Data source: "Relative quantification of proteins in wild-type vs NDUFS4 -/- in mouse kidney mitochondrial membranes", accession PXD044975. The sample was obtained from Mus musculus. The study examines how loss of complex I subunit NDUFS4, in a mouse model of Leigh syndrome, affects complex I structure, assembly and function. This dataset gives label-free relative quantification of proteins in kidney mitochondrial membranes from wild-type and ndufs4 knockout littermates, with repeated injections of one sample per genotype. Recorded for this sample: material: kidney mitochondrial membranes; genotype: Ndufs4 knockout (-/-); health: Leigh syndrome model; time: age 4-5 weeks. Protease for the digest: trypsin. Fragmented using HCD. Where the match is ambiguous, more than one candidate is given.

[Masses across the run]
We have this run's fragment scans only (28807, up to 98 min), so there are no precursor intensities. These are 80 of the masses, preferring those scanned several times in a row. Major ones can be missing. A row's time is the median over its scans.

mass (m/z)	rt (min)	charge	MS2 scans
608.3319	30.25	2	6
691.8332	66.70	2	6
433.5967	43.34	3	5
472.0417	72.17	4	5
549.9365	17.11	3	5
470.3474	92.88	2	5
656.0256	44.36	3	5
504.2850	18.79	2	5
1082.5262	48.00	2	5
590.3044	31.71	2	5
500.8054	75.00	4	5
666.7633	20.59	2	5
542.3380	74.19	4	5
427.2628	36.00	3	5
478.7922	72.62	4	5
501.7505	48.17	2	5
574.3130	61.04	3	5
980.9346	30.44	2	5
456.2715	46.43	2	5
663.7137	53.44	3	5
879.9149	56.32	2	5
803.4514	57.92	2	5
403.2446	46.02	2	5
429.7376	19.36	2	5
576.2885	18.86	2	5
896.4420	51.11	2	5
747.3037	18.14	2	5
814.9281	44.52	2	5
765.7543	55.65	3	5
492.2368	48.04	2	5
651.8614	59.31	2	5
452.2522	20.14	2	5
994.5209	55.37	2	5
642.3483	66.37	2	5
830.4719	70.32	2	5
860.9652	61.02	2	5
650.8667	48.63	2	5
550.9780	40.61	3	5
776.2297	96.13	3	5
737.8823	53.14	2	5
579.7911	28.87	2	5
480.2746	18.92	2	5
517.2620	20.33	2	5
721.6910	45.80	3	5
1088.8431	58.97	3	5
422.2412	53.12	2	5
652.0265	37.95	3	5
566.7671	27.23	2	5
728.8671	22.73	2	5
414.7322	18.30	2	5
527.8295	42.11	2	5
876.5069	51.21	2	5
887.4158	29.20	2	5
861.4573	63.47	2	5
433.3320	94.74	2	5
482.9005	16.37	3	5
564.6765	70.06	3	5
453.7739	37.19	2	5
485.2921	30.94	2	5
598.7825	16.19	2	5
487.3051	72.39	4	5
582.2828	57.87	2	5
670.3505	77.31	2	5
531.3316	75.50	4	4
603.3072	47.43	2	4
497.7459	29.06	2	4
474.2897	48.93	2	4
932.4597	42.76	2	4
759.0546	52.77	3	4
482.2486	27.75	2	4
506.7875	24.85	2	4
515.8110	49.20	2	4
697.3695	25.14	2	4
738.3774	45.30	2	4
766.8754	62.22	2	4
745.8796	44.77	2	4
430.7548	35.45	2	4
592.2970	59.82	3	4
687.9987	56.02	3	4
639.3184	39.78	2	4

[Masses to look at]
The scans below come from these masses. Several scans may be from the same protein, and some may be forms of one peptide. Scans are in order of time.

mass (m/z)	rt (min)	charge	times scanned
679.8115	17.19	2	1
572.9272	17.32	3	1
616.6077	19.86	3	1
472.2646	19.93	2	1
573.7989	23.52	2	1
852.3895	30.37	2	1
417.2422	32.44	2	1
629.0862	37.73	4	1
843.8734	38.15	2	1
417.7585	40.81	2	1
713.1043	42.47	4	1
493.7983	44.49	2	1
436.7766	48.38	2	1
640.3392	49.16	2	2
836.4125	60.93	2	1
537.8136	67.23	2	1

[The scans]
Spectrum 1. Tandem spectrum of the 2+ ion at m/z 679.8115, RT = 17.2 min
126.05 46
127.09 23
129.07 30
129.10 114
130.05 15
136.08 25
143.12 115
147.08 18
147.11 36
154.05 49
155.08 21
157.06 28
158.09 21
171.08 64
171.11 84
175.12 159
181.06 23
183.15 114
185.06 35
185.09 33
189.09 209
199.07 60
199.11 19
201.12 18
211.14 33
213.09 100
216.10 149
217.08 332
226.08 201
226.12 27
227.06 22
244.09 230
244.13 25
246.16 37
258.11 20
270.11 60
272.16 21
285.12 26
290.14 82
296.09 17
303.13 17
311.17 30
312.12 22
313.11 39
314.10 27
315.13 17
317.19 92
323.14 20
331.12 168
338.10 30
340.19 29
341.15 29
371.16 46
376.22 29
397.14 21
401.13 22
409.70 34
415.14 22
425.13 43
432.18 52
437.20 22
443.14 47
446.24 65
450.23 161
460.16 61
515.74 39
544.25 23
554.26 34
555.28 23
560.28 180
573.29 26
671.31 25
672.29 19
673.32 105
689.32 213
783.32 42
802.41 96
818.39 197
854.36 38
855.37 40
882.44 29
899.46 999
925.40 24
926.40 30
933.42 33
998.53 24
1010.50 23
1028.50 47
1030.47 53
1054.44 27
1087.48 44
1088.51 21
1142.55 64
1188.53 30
Fragment annotation:
158.09  y1-17
175.12  y1
183.15  int. PI-28
189.09  a2
199.07  b2-18
211.14  int. PI
216.10  int. EN-28
217.08  b2
226.08  int. EN-18
244.09  int. EN
246.16  y2
303.13  a3
313.11  b3-18
314.10  b3-17
315.13  int. NEA
317.19  y3
323.14  int. NEP-18
331.12  b3
340.19  int. EPI
341.15  int. NEP
443.14  b4-17
446.24  y4
450.23  y8(2+)
460.16  b4
560.28  y5
672.29  y6-17
689.32  y6
802.41  y7
882.44  y8-17
899.46  y8
1028.50  y9
1142.55  y10
Peptide call: SENEPIENEAAR
Probability correct: 99%
Protein: Succinate--CoA ligase [GDP-forming] subunit beta, mitochondrial (Suclg2, Q9Z2I8)

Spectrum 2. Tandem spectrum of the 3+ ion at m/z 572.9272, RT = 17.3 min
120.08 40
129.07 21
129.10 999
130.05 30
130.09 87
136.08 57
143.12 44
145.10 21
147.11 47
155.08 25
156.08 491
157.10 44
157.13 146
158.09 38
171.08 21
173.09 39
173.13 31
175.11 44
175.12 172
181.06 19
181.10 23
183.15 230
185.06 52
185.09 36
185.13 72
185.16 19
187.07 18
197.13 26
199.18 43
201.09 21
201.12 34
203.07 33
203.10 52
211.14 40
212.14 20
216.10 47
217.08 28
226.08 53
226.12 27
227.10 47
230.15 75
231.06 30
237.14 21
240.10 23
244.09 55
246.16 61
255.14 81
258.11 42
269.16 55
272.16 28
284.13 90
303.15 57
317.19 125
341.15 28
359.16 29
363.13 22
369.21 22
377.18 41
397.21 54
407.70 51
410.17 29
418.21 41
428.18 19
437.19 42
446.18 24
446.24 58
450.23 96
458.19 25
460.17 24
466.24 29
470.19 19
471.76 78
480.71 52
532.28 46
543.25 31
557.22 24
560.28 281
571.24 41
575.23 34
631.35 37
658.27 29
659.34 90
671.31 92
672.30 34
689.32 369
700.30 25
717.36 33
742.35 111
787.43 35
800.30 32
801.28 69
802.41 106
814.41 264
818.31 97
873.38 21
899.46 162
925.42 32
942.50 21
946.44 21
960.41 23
Relative to scan 1, this peptide measures about 358.15 Da heavier. Recurring here: scan 1's y2, y3, y4, y5, y6, y7, y8 and y8(2+). Moved by the same mass: that scan's b2 to 575.23 (b5 here), b4 to 818.31 (b7 here).
Fragment annotation:
158.09  y1-17
171.08  b3-18(2+)
175.12  y1
203.07  a2
231.06  b2
246.16  y2
317.19  y3
341.15  b3-18
359.16  b3
428.18  b4-18
446.18  b4
446.24  y4
450.23  y8(2+)
458.19  b8(2+)
470.19  int. ENEP
543.25  y5-17
557.22  b5-18
560.28  y5
575.23  b5
671.31  y6-18
672.30  y6-17
689.32  y6
800.30  b7-18
801.28  b7-17
802.41  y7
818.31  b7
899.46  y8
Peptide call: DDKSENEPIENEAAR
Probability correct: 99%
Protein: Succinate--CoA ligase [GDP-forming] subunit beta, mitochondrial (Suclg2, Q9Z2I8)

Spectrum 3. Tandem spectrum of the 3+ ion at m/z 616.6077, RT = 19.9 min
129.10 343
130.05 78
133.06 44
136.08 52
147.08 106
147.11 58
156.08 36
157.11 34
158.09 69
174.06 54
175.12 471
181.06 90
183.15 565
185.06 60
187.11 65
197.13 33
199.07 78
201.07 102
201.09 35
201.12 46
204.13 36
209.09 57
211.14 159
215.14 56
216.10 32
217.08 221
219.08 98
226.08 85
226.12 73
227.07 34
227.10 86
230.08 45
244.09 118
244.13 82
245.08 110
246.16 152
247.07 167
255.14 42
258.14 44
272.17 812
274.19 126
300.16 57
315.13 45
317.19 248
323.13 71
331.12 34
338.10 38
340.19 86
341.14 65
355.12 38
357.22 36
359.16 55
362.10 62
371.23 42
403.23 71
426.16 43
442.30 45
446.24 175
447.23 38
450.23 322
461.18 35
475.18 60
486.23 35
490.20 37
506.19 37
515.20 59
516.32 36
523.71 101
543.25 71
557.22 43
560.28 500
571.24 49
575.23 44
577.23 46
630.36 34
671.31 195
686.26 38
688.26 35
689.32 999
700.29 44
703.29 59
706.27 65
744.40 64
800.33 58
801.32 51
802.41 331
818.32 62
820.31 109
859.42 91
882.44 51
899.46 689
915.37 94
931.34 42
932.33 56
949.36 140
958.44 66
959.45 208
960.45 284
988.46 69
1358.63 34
Compared with scan 2, this peptide measures about 131.04 Da heavier. Recurring here: scan 2's y2, y3, y4, y5, y6, y7, y8 and y8(2+). Moved by the same mass: that scan's b2 to 362.10 (b3 here), b3 to 490.20 (b4 here), b4 to 577.23 (b5 here), b5 to 706.27 (b6 here), b7 to 949.36 (b8 here).
Fragment annotation:
157.11  y1-18
158.09  y1-17
175.12  y1
183.15  int. PI-28
199.07  int. SE-18
201.09  int. EA
209.09  int. EP-18
211.14  int. PI
216.10  int. EN-28
217.08  int. SE
219.08  a2
226.08  int. EN-18
227.10  int. EP
244.09  int. EN
244.13  int. DK
246.16  y2
247.07  b2
300.16  y3-17
315.13  int. NEA
317.19  y3
323.13  int. NEP-18
331.12  int. SEN
340.19  int. EPI
341.14  int. NEP
359.16  int. DDK
362.10  b3
446.24  y4
450.23  y8(2+)
475.18  b8(2+)
490.20  b4
515.20  b9-17(2+)
523.71  b9(2+)
543.25  y5-17
560.28  y5
571.24  b10-18(2+)
577.23  b5
671.31  y6-18
688.26  b6-18
689.32  y6
706.27  b6
802.41  y7
820.31  b7
882.44  y8-17
899.46  y8
931.34  b8-18
932.33  b8-17
949.36  b8
1358.63  y12
Peptide call: MDDKSENEPIENEAAR
Probability correct: 99%
Protein: Succinate--CoA ligase [GDP-forming] subunit beta, mitochondrial (Suclg2, Q9Z2I8)

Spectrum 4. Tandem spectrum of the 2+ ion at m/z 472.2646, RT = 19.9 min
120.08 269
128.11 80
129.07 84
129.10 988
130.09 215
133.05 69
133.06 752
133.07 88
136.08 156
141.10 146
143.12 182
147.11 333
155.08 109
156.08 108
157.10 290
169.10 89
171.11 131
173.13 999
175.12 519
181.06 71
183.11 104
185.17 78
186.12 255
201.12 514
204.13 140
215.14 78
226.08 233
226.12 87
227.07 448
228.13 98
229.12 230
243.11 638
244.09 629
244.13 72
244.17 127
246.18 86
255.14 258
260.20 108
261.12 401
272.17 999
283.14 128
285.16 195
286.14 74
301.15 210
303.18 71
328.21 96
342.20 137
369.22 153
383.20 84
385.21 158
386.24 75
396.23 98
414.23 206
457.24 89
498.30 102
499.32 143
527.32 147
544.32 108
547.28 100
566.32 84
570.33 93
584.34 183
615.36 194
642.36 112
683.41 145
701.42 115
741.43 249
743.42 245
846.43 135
Fragment annotation:
133.06  y1
169.10  b2-17
186.12  b2
243.11  y2-18
244.09  y2-17
261.12  y2
283.14  b3-18
285.16  int. GVQ
301.15  b3
342.20  int. DLI
386.24  a4
396.23  b4-18
414.23  b4
499.32  a5
527.32  b5
584.34  b6
683.41  b7
Peptide call: GKDLIGVQN
Probability correct: 99%
Protein: Spectrin alpha chain, non-erythrocytic 1 (Sptan1, P16546)

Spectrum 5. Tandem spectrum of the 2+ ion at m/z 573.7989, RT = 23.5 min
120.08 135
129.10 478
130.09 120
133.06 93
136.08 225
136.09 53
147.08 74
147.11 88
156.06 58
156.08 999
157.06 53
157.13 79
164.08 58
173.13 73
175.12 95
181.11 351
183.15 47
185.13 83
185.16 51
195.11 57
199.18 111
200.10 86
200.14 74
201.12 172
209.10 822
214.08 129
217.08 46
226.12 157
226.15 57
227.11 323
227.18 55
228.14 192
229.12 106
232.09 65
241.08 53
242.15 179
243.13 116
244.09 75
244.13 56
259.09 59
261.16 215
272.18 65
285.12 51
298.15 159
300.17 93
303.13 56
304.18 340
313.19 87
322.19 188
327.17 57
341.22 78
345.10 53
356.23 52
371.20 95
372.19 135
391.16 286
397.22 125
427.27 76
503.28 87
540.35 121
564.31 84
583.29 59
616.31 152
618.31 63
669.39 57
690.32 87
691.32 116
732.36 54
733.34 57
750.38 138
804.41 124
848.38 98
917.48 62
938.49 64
Fragment annotation:
156.08  y1
181.11  a2
209.10  b2
227.11  y2
242.15  int. VAA
298.15  y3
304.18  b3-18
322.19  b3
397.22  y4
564.31  b5
583.29  y6
732.36  b7-18
750.38  b7
938.49  y9
Peptide call: HALLEADVAAH
Probability correct: 99%
Protein: Spectrin alpha chain, non-erythrocytic 1 (Sptan1, P16546)

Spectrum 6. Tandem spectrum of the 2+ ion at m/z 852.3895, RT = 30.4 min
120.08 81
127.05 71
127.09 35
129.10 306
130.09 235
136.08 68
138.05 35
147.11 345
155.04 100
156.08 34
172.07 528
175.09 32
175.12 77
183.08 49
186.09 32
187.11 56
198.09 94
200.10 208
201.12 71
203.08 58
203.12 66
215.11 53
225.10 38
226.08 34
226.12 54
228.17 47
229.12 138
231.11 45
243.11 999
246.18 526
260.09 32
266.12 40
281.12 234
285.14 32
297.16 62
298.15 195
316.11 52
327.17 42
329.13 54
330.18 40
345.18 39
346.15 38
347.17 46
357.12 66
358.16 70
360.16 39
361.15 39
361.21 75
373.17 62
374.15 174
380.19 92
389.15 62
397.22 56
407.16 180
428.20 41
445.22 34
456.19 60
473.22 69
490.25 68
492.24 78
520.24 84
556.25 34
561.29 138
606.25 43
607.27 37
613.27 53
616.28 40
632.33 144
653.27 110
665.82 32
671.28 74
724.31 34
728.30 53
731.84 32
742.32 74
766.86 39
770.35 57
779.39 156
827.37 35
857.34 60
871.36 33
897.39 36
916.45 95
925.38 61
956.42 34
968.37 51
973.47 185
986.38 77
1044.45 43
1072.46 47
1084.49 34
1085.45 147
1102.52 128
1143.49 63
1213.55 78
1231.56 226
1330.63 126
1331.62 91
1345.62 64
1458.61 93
Fragment annotation:
120.08  imm. F
129.10  y1-18
130.09  y1-17
147.11  y1
155.04  b2-17
172.07  b2
175.09  int. AM-28
186.09  int. NA
201.12  int. VE-28
203.08  int. AM
203.12  int. MV-28
215.11  a3
225.10  b3-18
226.08  b3-17
228.17  y2-18
229.12  int. VE
231.11  int. MV
243.11  b3
246.18  y2
285.14  int. HF
316.11  int. EEG
346.15  a4
357.12  b4-17
358.16  int. VEE
360.16  int. MVE
361.21  y3
374.15  b4
445.22  a5
456.19  b5-17
473.22  b5
490.25  y4
561.29  y5
607.27  y11-18(2+)
616.28  y11(2+)
632.33  y6
665.82  y12(2+)
766.86  y14(2+)
779.39  y7
897.39  a9
916.45  y8
925.38  b9
973.47  y9
1044.45  a10
1072.46  b10
1102.52  y10
1143.49  b11
1213.55  y11-18
1231.56  y11
1330.63  y12
1458.61  b14
Peptide call: GNAMVEEGHFAAEDVK
Probability correct: 99%
Protein: Spectrin alpha chain, non-erythrocytic 1 (Sptan1, P16546)

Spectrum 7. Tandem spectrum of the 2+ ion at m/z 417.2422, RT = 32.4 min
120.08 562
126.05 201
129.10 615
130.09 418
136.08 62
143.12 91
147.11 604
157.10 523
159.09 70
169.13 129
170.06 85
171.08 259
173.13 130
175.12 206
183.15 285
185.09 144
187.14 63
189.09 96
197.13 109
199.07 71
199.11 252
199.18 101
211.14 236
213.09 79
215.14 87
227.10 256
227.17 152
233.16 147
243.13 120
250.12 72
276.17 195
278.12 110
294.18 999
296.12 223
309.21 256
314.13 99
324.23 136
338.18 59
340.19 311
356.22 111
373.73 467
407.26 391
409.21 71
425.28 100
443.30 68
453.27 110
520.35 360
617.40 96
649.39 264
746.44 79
Fragment annotation:
120.08  imm. F
129.10  y1-18
130.09  y1-17
147.11  y1
189.09  a2
199.07  b2-18
276.17  y2-18
294.18  y2
296.12  b3-18
309.21  y5(2+)
314.13  b3
324.23  int. PLL
407.26  y3
409.21  b4-18
520.35  y4
617.40  y5
Peptide call: ESPLLFK
Probability correct: 45%
Competing matches: SPELIFK, 40%; another sequence or form, 15%

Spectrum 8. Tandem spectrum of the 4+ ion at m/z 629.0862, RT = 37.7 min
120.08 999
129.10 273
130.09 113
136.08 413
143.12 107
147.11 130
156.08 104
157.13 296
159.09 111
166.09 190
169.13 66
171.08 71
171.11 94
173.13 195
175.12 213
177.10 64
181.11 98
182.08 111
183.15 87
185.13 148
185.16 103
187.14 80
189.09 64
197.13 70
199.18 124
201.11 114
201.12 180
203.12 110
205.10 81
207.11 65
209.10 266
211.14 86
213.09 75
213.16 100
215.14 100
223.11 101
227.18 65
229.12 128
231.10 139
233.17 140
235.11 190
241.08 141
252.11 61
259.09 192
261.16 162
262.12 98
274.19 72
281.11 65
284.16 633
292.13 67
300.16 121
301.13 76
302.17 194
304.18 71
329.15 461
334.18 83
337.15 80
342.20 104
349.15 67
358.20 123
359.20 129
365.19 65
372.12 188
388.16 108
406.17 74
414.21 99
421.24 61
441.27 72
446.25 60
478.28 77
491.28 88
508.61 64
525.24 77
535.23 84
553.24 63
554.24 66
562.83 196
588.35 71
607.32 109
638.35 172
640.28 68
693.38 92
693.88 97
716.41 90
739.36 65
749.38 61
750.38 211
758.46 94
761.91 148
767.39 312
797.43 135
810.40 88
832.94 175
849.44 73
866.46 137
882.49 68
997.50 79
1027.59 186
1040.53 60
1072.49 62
Fragment annotation:
175.12  y1
181.11  a2
209.10  b2
304.18  b3-18
562.83  y10-18(2+)
588.35  y5
693.38  y12(2+)
693.88  y12(2+)+i
750.38  b7
758.46  y7
761.91  y13(2+)
797.43  y14(2+)
832.94  y15(2+)
849.44  b8
882.49  y16(2+)
Peptide call: HALLEADVAAHQDRIDGITIQAR
Probability correct: 90%
Protein: Spectrin alpha chain, non-erythrocytic 1 (Sptan1, P16546)

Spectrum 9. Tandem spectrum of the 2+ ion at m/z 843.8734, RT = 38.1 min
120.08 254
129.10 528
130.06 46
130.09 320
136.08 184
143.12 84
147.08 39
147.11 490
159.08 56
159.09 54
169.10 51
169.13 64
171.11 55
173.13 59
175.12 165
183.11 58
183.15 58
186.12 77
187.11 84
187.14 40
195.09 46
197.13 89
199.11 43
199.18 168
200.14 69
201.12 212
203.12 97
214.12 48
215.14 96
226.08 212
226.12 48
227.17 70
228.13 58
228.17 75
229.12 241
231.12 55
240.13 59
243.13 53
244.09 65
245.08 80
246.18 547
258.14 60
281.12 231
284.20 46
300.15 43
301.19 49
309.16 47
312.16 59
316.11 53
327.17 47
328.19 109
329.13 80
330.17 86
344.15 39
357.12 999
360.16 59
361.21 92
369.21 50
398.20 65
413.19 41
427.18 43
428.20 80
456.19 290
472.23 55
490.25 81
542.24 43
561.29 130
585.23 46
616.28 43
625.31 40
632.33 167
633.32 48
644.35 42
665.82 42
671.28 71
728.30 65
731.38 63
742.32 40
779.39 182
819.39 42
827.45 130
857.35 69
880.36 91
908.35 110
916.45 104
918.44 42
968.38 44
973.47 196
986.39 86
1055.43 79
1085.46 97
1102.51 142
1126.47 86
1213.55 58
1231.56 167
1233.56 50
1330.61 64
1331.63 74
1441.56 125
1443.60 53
Against scan 6, the neutral mass is about 17.03 Da lighter. The peaks in common include that scan's y7, y8, y9, y10, y11, y11(2+), y12 and y12(2+). Shifted by that mass: scan 6's b3 to 226.08, b4 to 357.12, b5 to 456.19, b9 to 908.35, b10 to 1055.43.
Fragment annotation:
120.08  imm. F
129.10  y1-18
130.09  y1-17
147.11  y1
195.09  int. GH
201.12  int. VE-28
203.12  int. MV-28
226.08  b3
228.17  y2-18
229.12  int. VE
231.12  int. MV
245.08  int. ED
246.18  y2
316.11  int. EEG
329.13  a4
344.15  int. EDV
357.12  b4
360.16  int. MVE
361.21  y3
413.19  int. GHFA
428.20  a5
456.19  b5
472.23  y4-18
490.25  y4
561.29  y5
585.23  b6
616.28  y11(2+)
632.33  y6
665.82  y12(2+)
779.39  y7
880.36  a9
908.35  b9
916.45  y8
973.47  y9
1055.43  b10
1102.51  y10
1126.47  b11
1213.55  y11-18
1231.56  y11
1330.61  y12
1331.63  y12+i
1441.56  b14
Peptide call: GN[Ammonia-loss]AMVEEGHFAAEDVK
Probability correct: 70%
Competing matches: another sequence or form, 30%
Protein: Spectrin alpha chain, non-erythrocytic 1 (Sptan1, P16546), if the peptide is right

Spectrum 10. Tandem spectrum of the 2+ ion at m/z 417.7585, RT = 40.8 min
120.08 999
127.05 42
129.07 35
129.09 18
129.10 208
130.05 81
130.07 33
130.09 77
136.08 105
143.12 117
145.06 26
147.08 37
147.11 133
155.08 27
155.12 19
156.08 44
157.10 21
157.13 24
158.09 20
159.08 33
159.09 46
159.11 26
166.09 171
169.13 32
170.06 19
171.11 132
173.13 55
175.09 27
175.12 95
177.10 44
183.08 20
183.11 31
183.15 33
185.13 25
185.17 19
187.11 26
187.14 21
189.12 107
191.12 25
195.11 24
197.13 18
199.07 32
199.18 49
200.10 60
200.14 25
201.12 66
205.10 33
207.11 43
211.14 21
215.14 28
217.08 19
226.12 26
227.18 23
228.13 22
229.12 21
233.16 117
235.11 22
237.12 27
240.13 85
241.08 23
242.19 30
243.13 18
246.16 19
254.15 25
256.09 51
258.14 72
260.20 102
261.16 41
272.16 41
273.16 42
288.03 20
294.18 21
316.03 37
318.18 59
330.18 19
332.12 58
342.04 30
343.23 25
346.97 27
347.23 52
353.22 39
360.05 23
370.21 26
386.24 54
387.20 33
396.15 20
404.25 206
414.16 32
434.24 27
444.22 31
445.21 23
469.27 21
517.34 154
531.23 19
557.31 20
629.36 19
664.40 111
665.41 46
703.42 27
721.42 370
Fragment annotation:
120.08  imm. F
127.05  int. GS-18
129.10  y1-18
130.09  y1-17
143.12  a2
145.06  int. GS
147.11  y1
171.11  b2
173.13  int. SL-28
177.10  int. GF-28
183.11  int. SL-18
201.12  int. SL
205.10  int. GF
233.16  int. FL-28
240.13  int. LGS-18
242.19  y2-18
258.14  int. LGS
260.20  y2
261.16  int. FL
318.18  b3
347.23  y3
386.24  y4-18
404.25  y4
517.34  y5
557.31  b6-18
664.40  y6
703.42  y7-18
721.42  y7
Peptide call: LGFLGSLK
Probability correct: 99%
Protein: Succinate--CoA ligase [GDP-forming] subunit beta, mitochondrial (Suclg2, Q9Z2I8)

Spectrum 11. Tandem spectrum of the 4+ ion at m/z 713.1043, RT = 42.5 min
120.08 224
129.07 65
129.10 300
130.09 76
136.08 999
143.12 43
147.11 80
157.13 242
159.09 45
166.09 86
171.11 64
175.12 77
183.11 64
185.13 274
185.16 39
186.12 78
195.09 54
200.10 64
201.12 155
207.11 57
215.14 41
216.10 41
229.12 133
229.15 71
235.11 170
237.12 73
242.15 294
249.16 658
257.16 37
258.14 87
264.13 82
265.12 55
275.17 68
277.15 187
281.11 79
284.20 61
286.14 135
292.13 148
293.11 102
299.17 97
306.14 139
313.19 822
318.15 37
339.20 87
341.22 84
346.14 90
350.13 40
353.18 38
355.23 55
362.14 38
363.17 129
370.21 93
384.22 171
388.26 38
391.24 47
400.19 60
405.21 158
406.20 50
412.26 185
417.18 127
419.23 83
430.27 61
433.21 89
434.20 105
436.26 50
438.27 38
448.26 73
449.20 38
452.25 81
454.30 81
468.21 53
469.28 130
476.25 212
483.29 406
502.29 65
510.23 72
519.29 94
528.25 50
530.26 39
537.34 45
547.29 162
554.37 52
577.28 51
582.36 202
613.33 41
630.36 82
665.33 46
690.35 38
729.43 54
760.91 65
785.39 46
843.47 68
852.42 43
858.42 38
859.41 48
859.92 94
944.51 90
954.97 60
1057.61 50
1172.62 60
Fragment annotation:
129.10  y1-18
130.09  y1-17
136.08  imm. Y
147.11  y1
249.16  a2
257.16  y2-18
258.14  y2-17
275.17  y2
277.15  b2
286.14  int. VEG
388.26  y3
406.20  b3
502.29  y4
613.33  y5-17
630.36  y5
729.43  y6
760.91  y13(2+)
843.47  y7
858.42  y23(3+)
944.51  y8
954.97  y17(2+)
1057.61  y9
1172.62  y10
Peptide call: LYEVEGHLASDDYGKDLTNVQNLQK
Probability correct: 99%
Protein: Spectrin alpha chain, non-erythrocytic 1 (Sptan1, P16546)

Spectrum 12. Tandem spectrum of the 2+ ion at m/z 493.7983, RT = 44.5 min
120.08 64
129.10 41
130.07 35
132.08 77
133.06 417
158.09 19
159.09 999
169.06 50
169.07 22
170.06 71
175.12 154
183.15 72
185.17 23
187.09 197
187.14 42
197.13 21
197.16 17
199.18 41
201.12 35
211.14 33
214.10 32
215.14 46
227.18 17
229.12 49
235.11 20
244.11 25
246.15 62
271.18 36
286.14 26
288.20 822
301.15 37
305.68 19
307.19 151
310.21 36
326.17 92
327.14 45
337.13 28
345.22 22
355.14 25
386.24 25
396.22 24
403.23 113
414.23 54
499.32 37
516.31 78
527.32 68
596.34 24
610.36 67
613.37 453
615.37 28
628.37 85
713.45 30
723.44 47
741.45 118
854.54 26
Fragment annotation:
133.06  y1
229.12  y2-17
246.15  y2
286.14  int. GDI
301.15  b3
305.68  b6-18(2+)
386.24  a4
396.22  b4-18
414.23  b4
499.32  a5
527.32  b5
610.36  b6-18
628.37  b6
723.44  b7-18
741.45  b7
854.54  b8
Peptide call: KGDILTLLN
Probability correct: 99%
Protein: Spectrin alpha chain, non-erythrocytic 1 (Sptan1, P16546)

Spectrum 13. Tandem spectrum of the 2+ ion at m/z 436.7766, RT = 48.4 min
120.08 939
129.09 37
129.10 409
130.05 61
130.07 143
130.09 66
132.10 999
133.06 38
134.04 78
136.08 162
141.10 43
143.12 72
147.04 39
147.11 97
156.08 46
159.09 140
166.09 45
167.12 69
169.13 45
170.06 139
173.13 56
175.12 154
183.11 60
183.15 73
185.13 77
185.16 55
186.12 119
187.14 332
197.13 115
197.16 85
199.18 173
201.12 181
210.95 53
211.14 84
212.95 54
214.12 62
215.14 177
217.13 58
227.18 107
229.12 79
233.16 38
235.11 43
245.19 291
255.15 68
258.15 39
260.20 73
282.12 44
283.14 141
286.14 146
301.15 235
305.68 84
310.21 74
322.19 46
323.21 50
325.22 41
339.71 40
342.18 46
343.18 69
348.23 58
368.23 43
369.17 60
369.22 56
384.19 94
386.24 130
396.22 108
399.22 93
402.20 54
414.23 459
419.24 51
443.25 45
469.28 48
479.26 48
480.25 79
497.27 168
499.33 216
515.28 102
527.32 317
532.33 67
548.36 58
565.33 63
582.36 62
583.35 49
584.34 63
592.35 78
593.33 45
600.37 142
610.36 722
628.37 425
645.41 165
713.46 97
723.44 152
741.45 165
Compared with scan 12, this peptide measures about 114.04 Da lighter. Recurring here: that scan's b3, b4, b5, b6 and b7. Shifted by that mass: that scan's y2 to 132.10 (y1 here).
Fragment annotation:
132.10  y1
186.12  b2
227.18  y2-18
245.19  y2
283.14  b3-18
286.14  int. GDI
301.15  b3
305.68  b6-18(2+)
386.24  a4
396.22  b4-18
399.22  int. GDIL
414.23  b4
443.25  int. DILT
499.33  a5
527.32  b5
600.37  a6
610.36  b6-18
628.37  b6
713.46  a7
723.44  b7-18
741.45  b7
Peptide call: KGDILTLL
Probability correct: 99%
Protein: Spectrin alpha chain, non-erythrocytic 1 (Sptan1, P16546)

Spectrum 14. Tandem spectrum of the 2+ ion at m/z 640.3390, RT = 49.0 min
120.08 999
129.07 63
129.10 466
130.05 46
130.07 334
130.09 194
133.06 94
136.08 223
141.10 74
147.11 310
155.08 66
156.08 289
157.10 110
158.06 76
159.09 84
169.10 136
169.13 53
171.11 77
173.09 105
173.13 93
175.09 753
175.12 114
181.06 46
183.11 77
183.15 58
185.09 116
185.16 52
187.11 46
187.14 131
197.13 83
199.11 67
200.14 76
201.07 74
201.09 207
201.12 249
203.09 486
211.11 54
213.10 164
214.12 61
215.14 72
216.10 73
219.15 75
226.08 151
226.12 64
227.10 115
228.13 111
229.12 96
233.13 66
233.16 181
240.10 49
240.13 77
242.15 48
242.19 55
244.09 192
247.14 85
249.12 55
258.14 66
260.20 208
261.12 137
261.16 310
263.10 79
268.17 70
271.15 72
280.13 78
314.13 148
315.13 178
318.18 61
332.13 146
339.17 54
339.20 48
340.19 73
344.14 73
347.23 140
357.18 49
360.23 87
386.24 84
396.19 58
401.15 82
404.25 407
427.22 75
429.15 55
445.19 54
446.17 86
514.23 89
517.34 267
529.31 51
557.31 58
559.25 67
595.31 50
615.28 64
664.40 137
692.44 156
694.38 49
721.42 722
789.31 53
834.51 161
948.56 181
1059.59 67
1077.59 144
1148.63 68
Compared with scan 10, this peptide measures about 445.16 Da heavier. Shared peaks include that scan's y1, y2, y3, y4, y5, y6 and y7.
Fragment annotation:
120.08  imm. F
129.10  y1-18
130.09  y1-17
147.11  y1
171.11  int. LG
173.09  int. AE-28
173.13  int. SL-28
175.09  a2
183.11  int. SL-18
200.14  int. NL-28
201.09  int. AE
201.12  int. SL
203.09  b2
216.10  int. EN-28
226.08  int. EN-18
228.13  int. NL
233.16  int. FL-28
240.13  int. LGS-18
242.19  y2-18
244.09  int. EN
258.14  int. LGS
260.20  y2
261.16  int. FL
315.13  int. AEN
318.18  int. LGF
332.13  b3
339.17  int. ENL-18
347.23  y3
357.18  int. ENL
386.24  y4-18
404.25  y4
429.15  b4-17
446.17  b4
517.34  y5
559.25  b5
664.40  y6
721.42  y7
834.51  y8
948.56  y9
1059.59  y10-18
1077.59  y10
1148.63  y11
Peptide call: MAENLGFLGSLK
Probability correct: 99%
Protein: Succinate--CoA ligase [GDP-forming] subunit beta, mitochondrial (Suclg2, Q9Z2I8)

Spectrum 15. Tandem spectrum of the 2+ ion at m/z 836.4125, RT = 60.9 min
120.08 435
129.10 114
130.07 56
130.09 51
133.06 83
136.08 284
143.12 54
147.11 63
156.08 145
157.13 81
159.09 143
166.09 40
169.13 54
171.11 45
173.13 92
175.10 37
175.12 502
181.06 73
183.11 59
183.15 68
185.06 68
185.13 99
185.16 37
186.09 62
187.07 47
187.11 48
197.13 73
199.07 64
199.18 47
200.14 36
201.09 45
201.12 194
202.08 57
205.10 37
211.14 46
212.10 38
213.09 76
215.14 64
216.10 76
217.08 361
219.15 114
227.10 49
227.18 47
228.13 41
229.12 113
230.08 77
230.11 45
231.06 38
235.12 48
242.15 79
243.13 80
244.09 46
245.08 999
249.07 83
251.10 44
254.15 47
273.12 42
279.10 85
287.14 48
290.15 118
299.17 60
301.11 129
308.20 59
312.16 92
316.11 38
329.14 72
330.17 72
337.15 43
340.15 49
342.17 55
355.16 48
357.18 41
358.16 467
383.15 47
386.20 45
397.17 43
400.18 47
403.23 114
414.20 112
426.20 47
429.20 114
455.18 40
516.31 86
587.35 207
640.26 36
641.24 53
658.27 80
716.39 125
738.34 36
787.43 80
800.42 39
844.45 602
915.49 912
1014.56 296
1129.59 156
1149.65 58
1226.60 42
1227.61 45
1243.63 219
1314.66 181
Fragment annotation:
143.12  int. VA-28
157.13  int. LA-28
171.11  int. VA
175.12  y1
185.13  int. LA
186.09  int. AN
199.18  int. LL-28
201.09  int. AE
201.12  int. LD-28
202.08  int. ND-28
215.14  int. EL-28
217.08  a2
227.18  int. LL
228.13  int. VAG
229.12  int. LD
230.08  int. ND
243.13  int. EL
245.08  b2
273.12  y2-17
290.15  y2
299.17  int. LAN
301.11  int. AND
329.14  int. NDV
330.17  a3
340.15  b3-18
358.16  b3
386.20  y3-17
400.18  int. ANDV
403.23  y3
414.20  int. LAND
429.20  b4
516.31  y4
587.35  y5
640.26  b6-18
641.24  b6-17
658.27  b6
716.39  y6
787.43  y7
844.45  y8
915.49  y9
1014.56  y10
1129.59  y11
1226.60  y12-17
1227.61  y12-17+i
1243.63  y12
1314.66  y13
Peptide call: DELANDVAGAEALLDR
Probability correct: 99%
Protein: Spectrin alpha chain, non-erythrocytic 1 (Sptan1, P16546)

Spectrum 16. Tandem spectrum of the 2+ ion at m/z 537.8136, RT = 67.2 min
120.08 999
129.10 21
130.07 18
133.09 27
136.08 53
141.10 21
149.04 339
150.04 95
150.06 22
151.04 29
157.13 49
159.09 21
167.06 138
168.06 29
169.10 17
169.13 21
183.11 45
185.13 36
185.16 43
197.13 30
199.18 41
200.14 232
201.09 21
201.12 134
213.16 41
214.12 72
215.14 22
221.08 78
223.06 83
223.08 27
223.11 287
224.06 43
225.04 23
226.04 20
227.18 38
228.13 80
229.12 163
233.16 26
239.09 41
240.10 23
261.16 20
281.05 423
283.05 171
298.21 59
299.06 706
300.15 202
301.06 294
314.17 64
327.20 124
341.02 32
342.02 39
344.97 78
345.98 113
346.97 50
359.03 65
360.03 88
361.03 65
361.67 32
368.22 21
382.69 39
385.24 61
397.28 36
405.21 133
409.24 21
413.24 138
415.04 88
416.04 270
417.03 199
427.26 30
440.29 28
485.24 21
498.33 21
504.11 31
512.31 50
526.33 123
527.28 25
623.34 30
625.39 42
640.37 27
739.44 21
Fragment annotation:
120.08  imm. F
201.12  a2
223.11  y2
229.12  b2
298.21  int. AIL
300.15  b3
314.17  int. EAI
327.20  int. LVN
385.24  a4
397.28  int. AILV
413.24  b4
427.26  int. EAIL
440.29  int. ILVN
498.33  a5
526.33  b5
625.39  b6
739.44  b7
Peptide call: VEAILVNIFG
Probability correct: 99%
Protein: Succinate--CoA ligase [GDP-forming] subunit beta, mitochondrial (Suclg2, Q9Z2I8)

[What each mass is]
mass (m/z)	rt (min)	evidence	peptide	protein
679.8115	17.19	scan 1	SENEPIENEAAR	Suclg2
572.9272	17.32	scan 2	DDKSENEPIENEAAR	Suclg2
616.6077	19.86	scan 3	MDDKSENEPIENEAAR	Suclg2
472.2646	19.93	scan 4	GKDLIGVQN	Sptan1
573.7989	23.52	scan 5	HALLEADVAAH	Sptan1
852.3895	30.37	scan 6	GNAMVEEGHFAAEDVK	Sptan1
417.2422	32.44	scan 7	ESPLLFK (only a guess)	-
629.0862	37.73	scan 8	HALLEADVAAHQDRIDGITIQAR	Sptan1
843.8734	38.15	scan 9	GN[Ammonia-loss]AMVEEGHFAAEDVK (uncertain)	Sptan1, if the peptide is right
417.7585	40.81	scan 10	LGFLGSLK	Suclg2
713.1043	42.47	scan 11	LYEVEGHLASDDYGKDLTNVQNLQK	Sptan1
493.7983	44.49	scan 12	KGDILTLLN	Sptan1
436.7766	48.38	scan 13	KGDILTLL	Sptan1
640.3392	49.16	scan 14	MAENLGFLGSLK	Suclg2
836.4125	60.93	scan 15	DELANDVAGAEALLDR	Sptan1
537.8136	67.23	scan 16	VEAILVNIFG	Suclg2

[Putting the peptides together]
- Scans 1, 2, 3, 10, 14 and 16: 6 peptides of Succinate--CoA ligase [GDP-forming] subunit beta, mitochondrial (Suclg2, Q9Z2I8). These scans cover residues 208-219, 277-292 and 356-365 of its 433 residues.
- Scans 4, 5, 6, 8, 11, 12, 13 and 15: 8 peptides of Spectrin alpha chain, non-erythrocytic 1 (Sptan1, P16546). These scans cover residues 387-402, 694-718, 720-742, 813-821, 847-862 and 990-998 of its 2472 residues. Scan 9 may belong here too.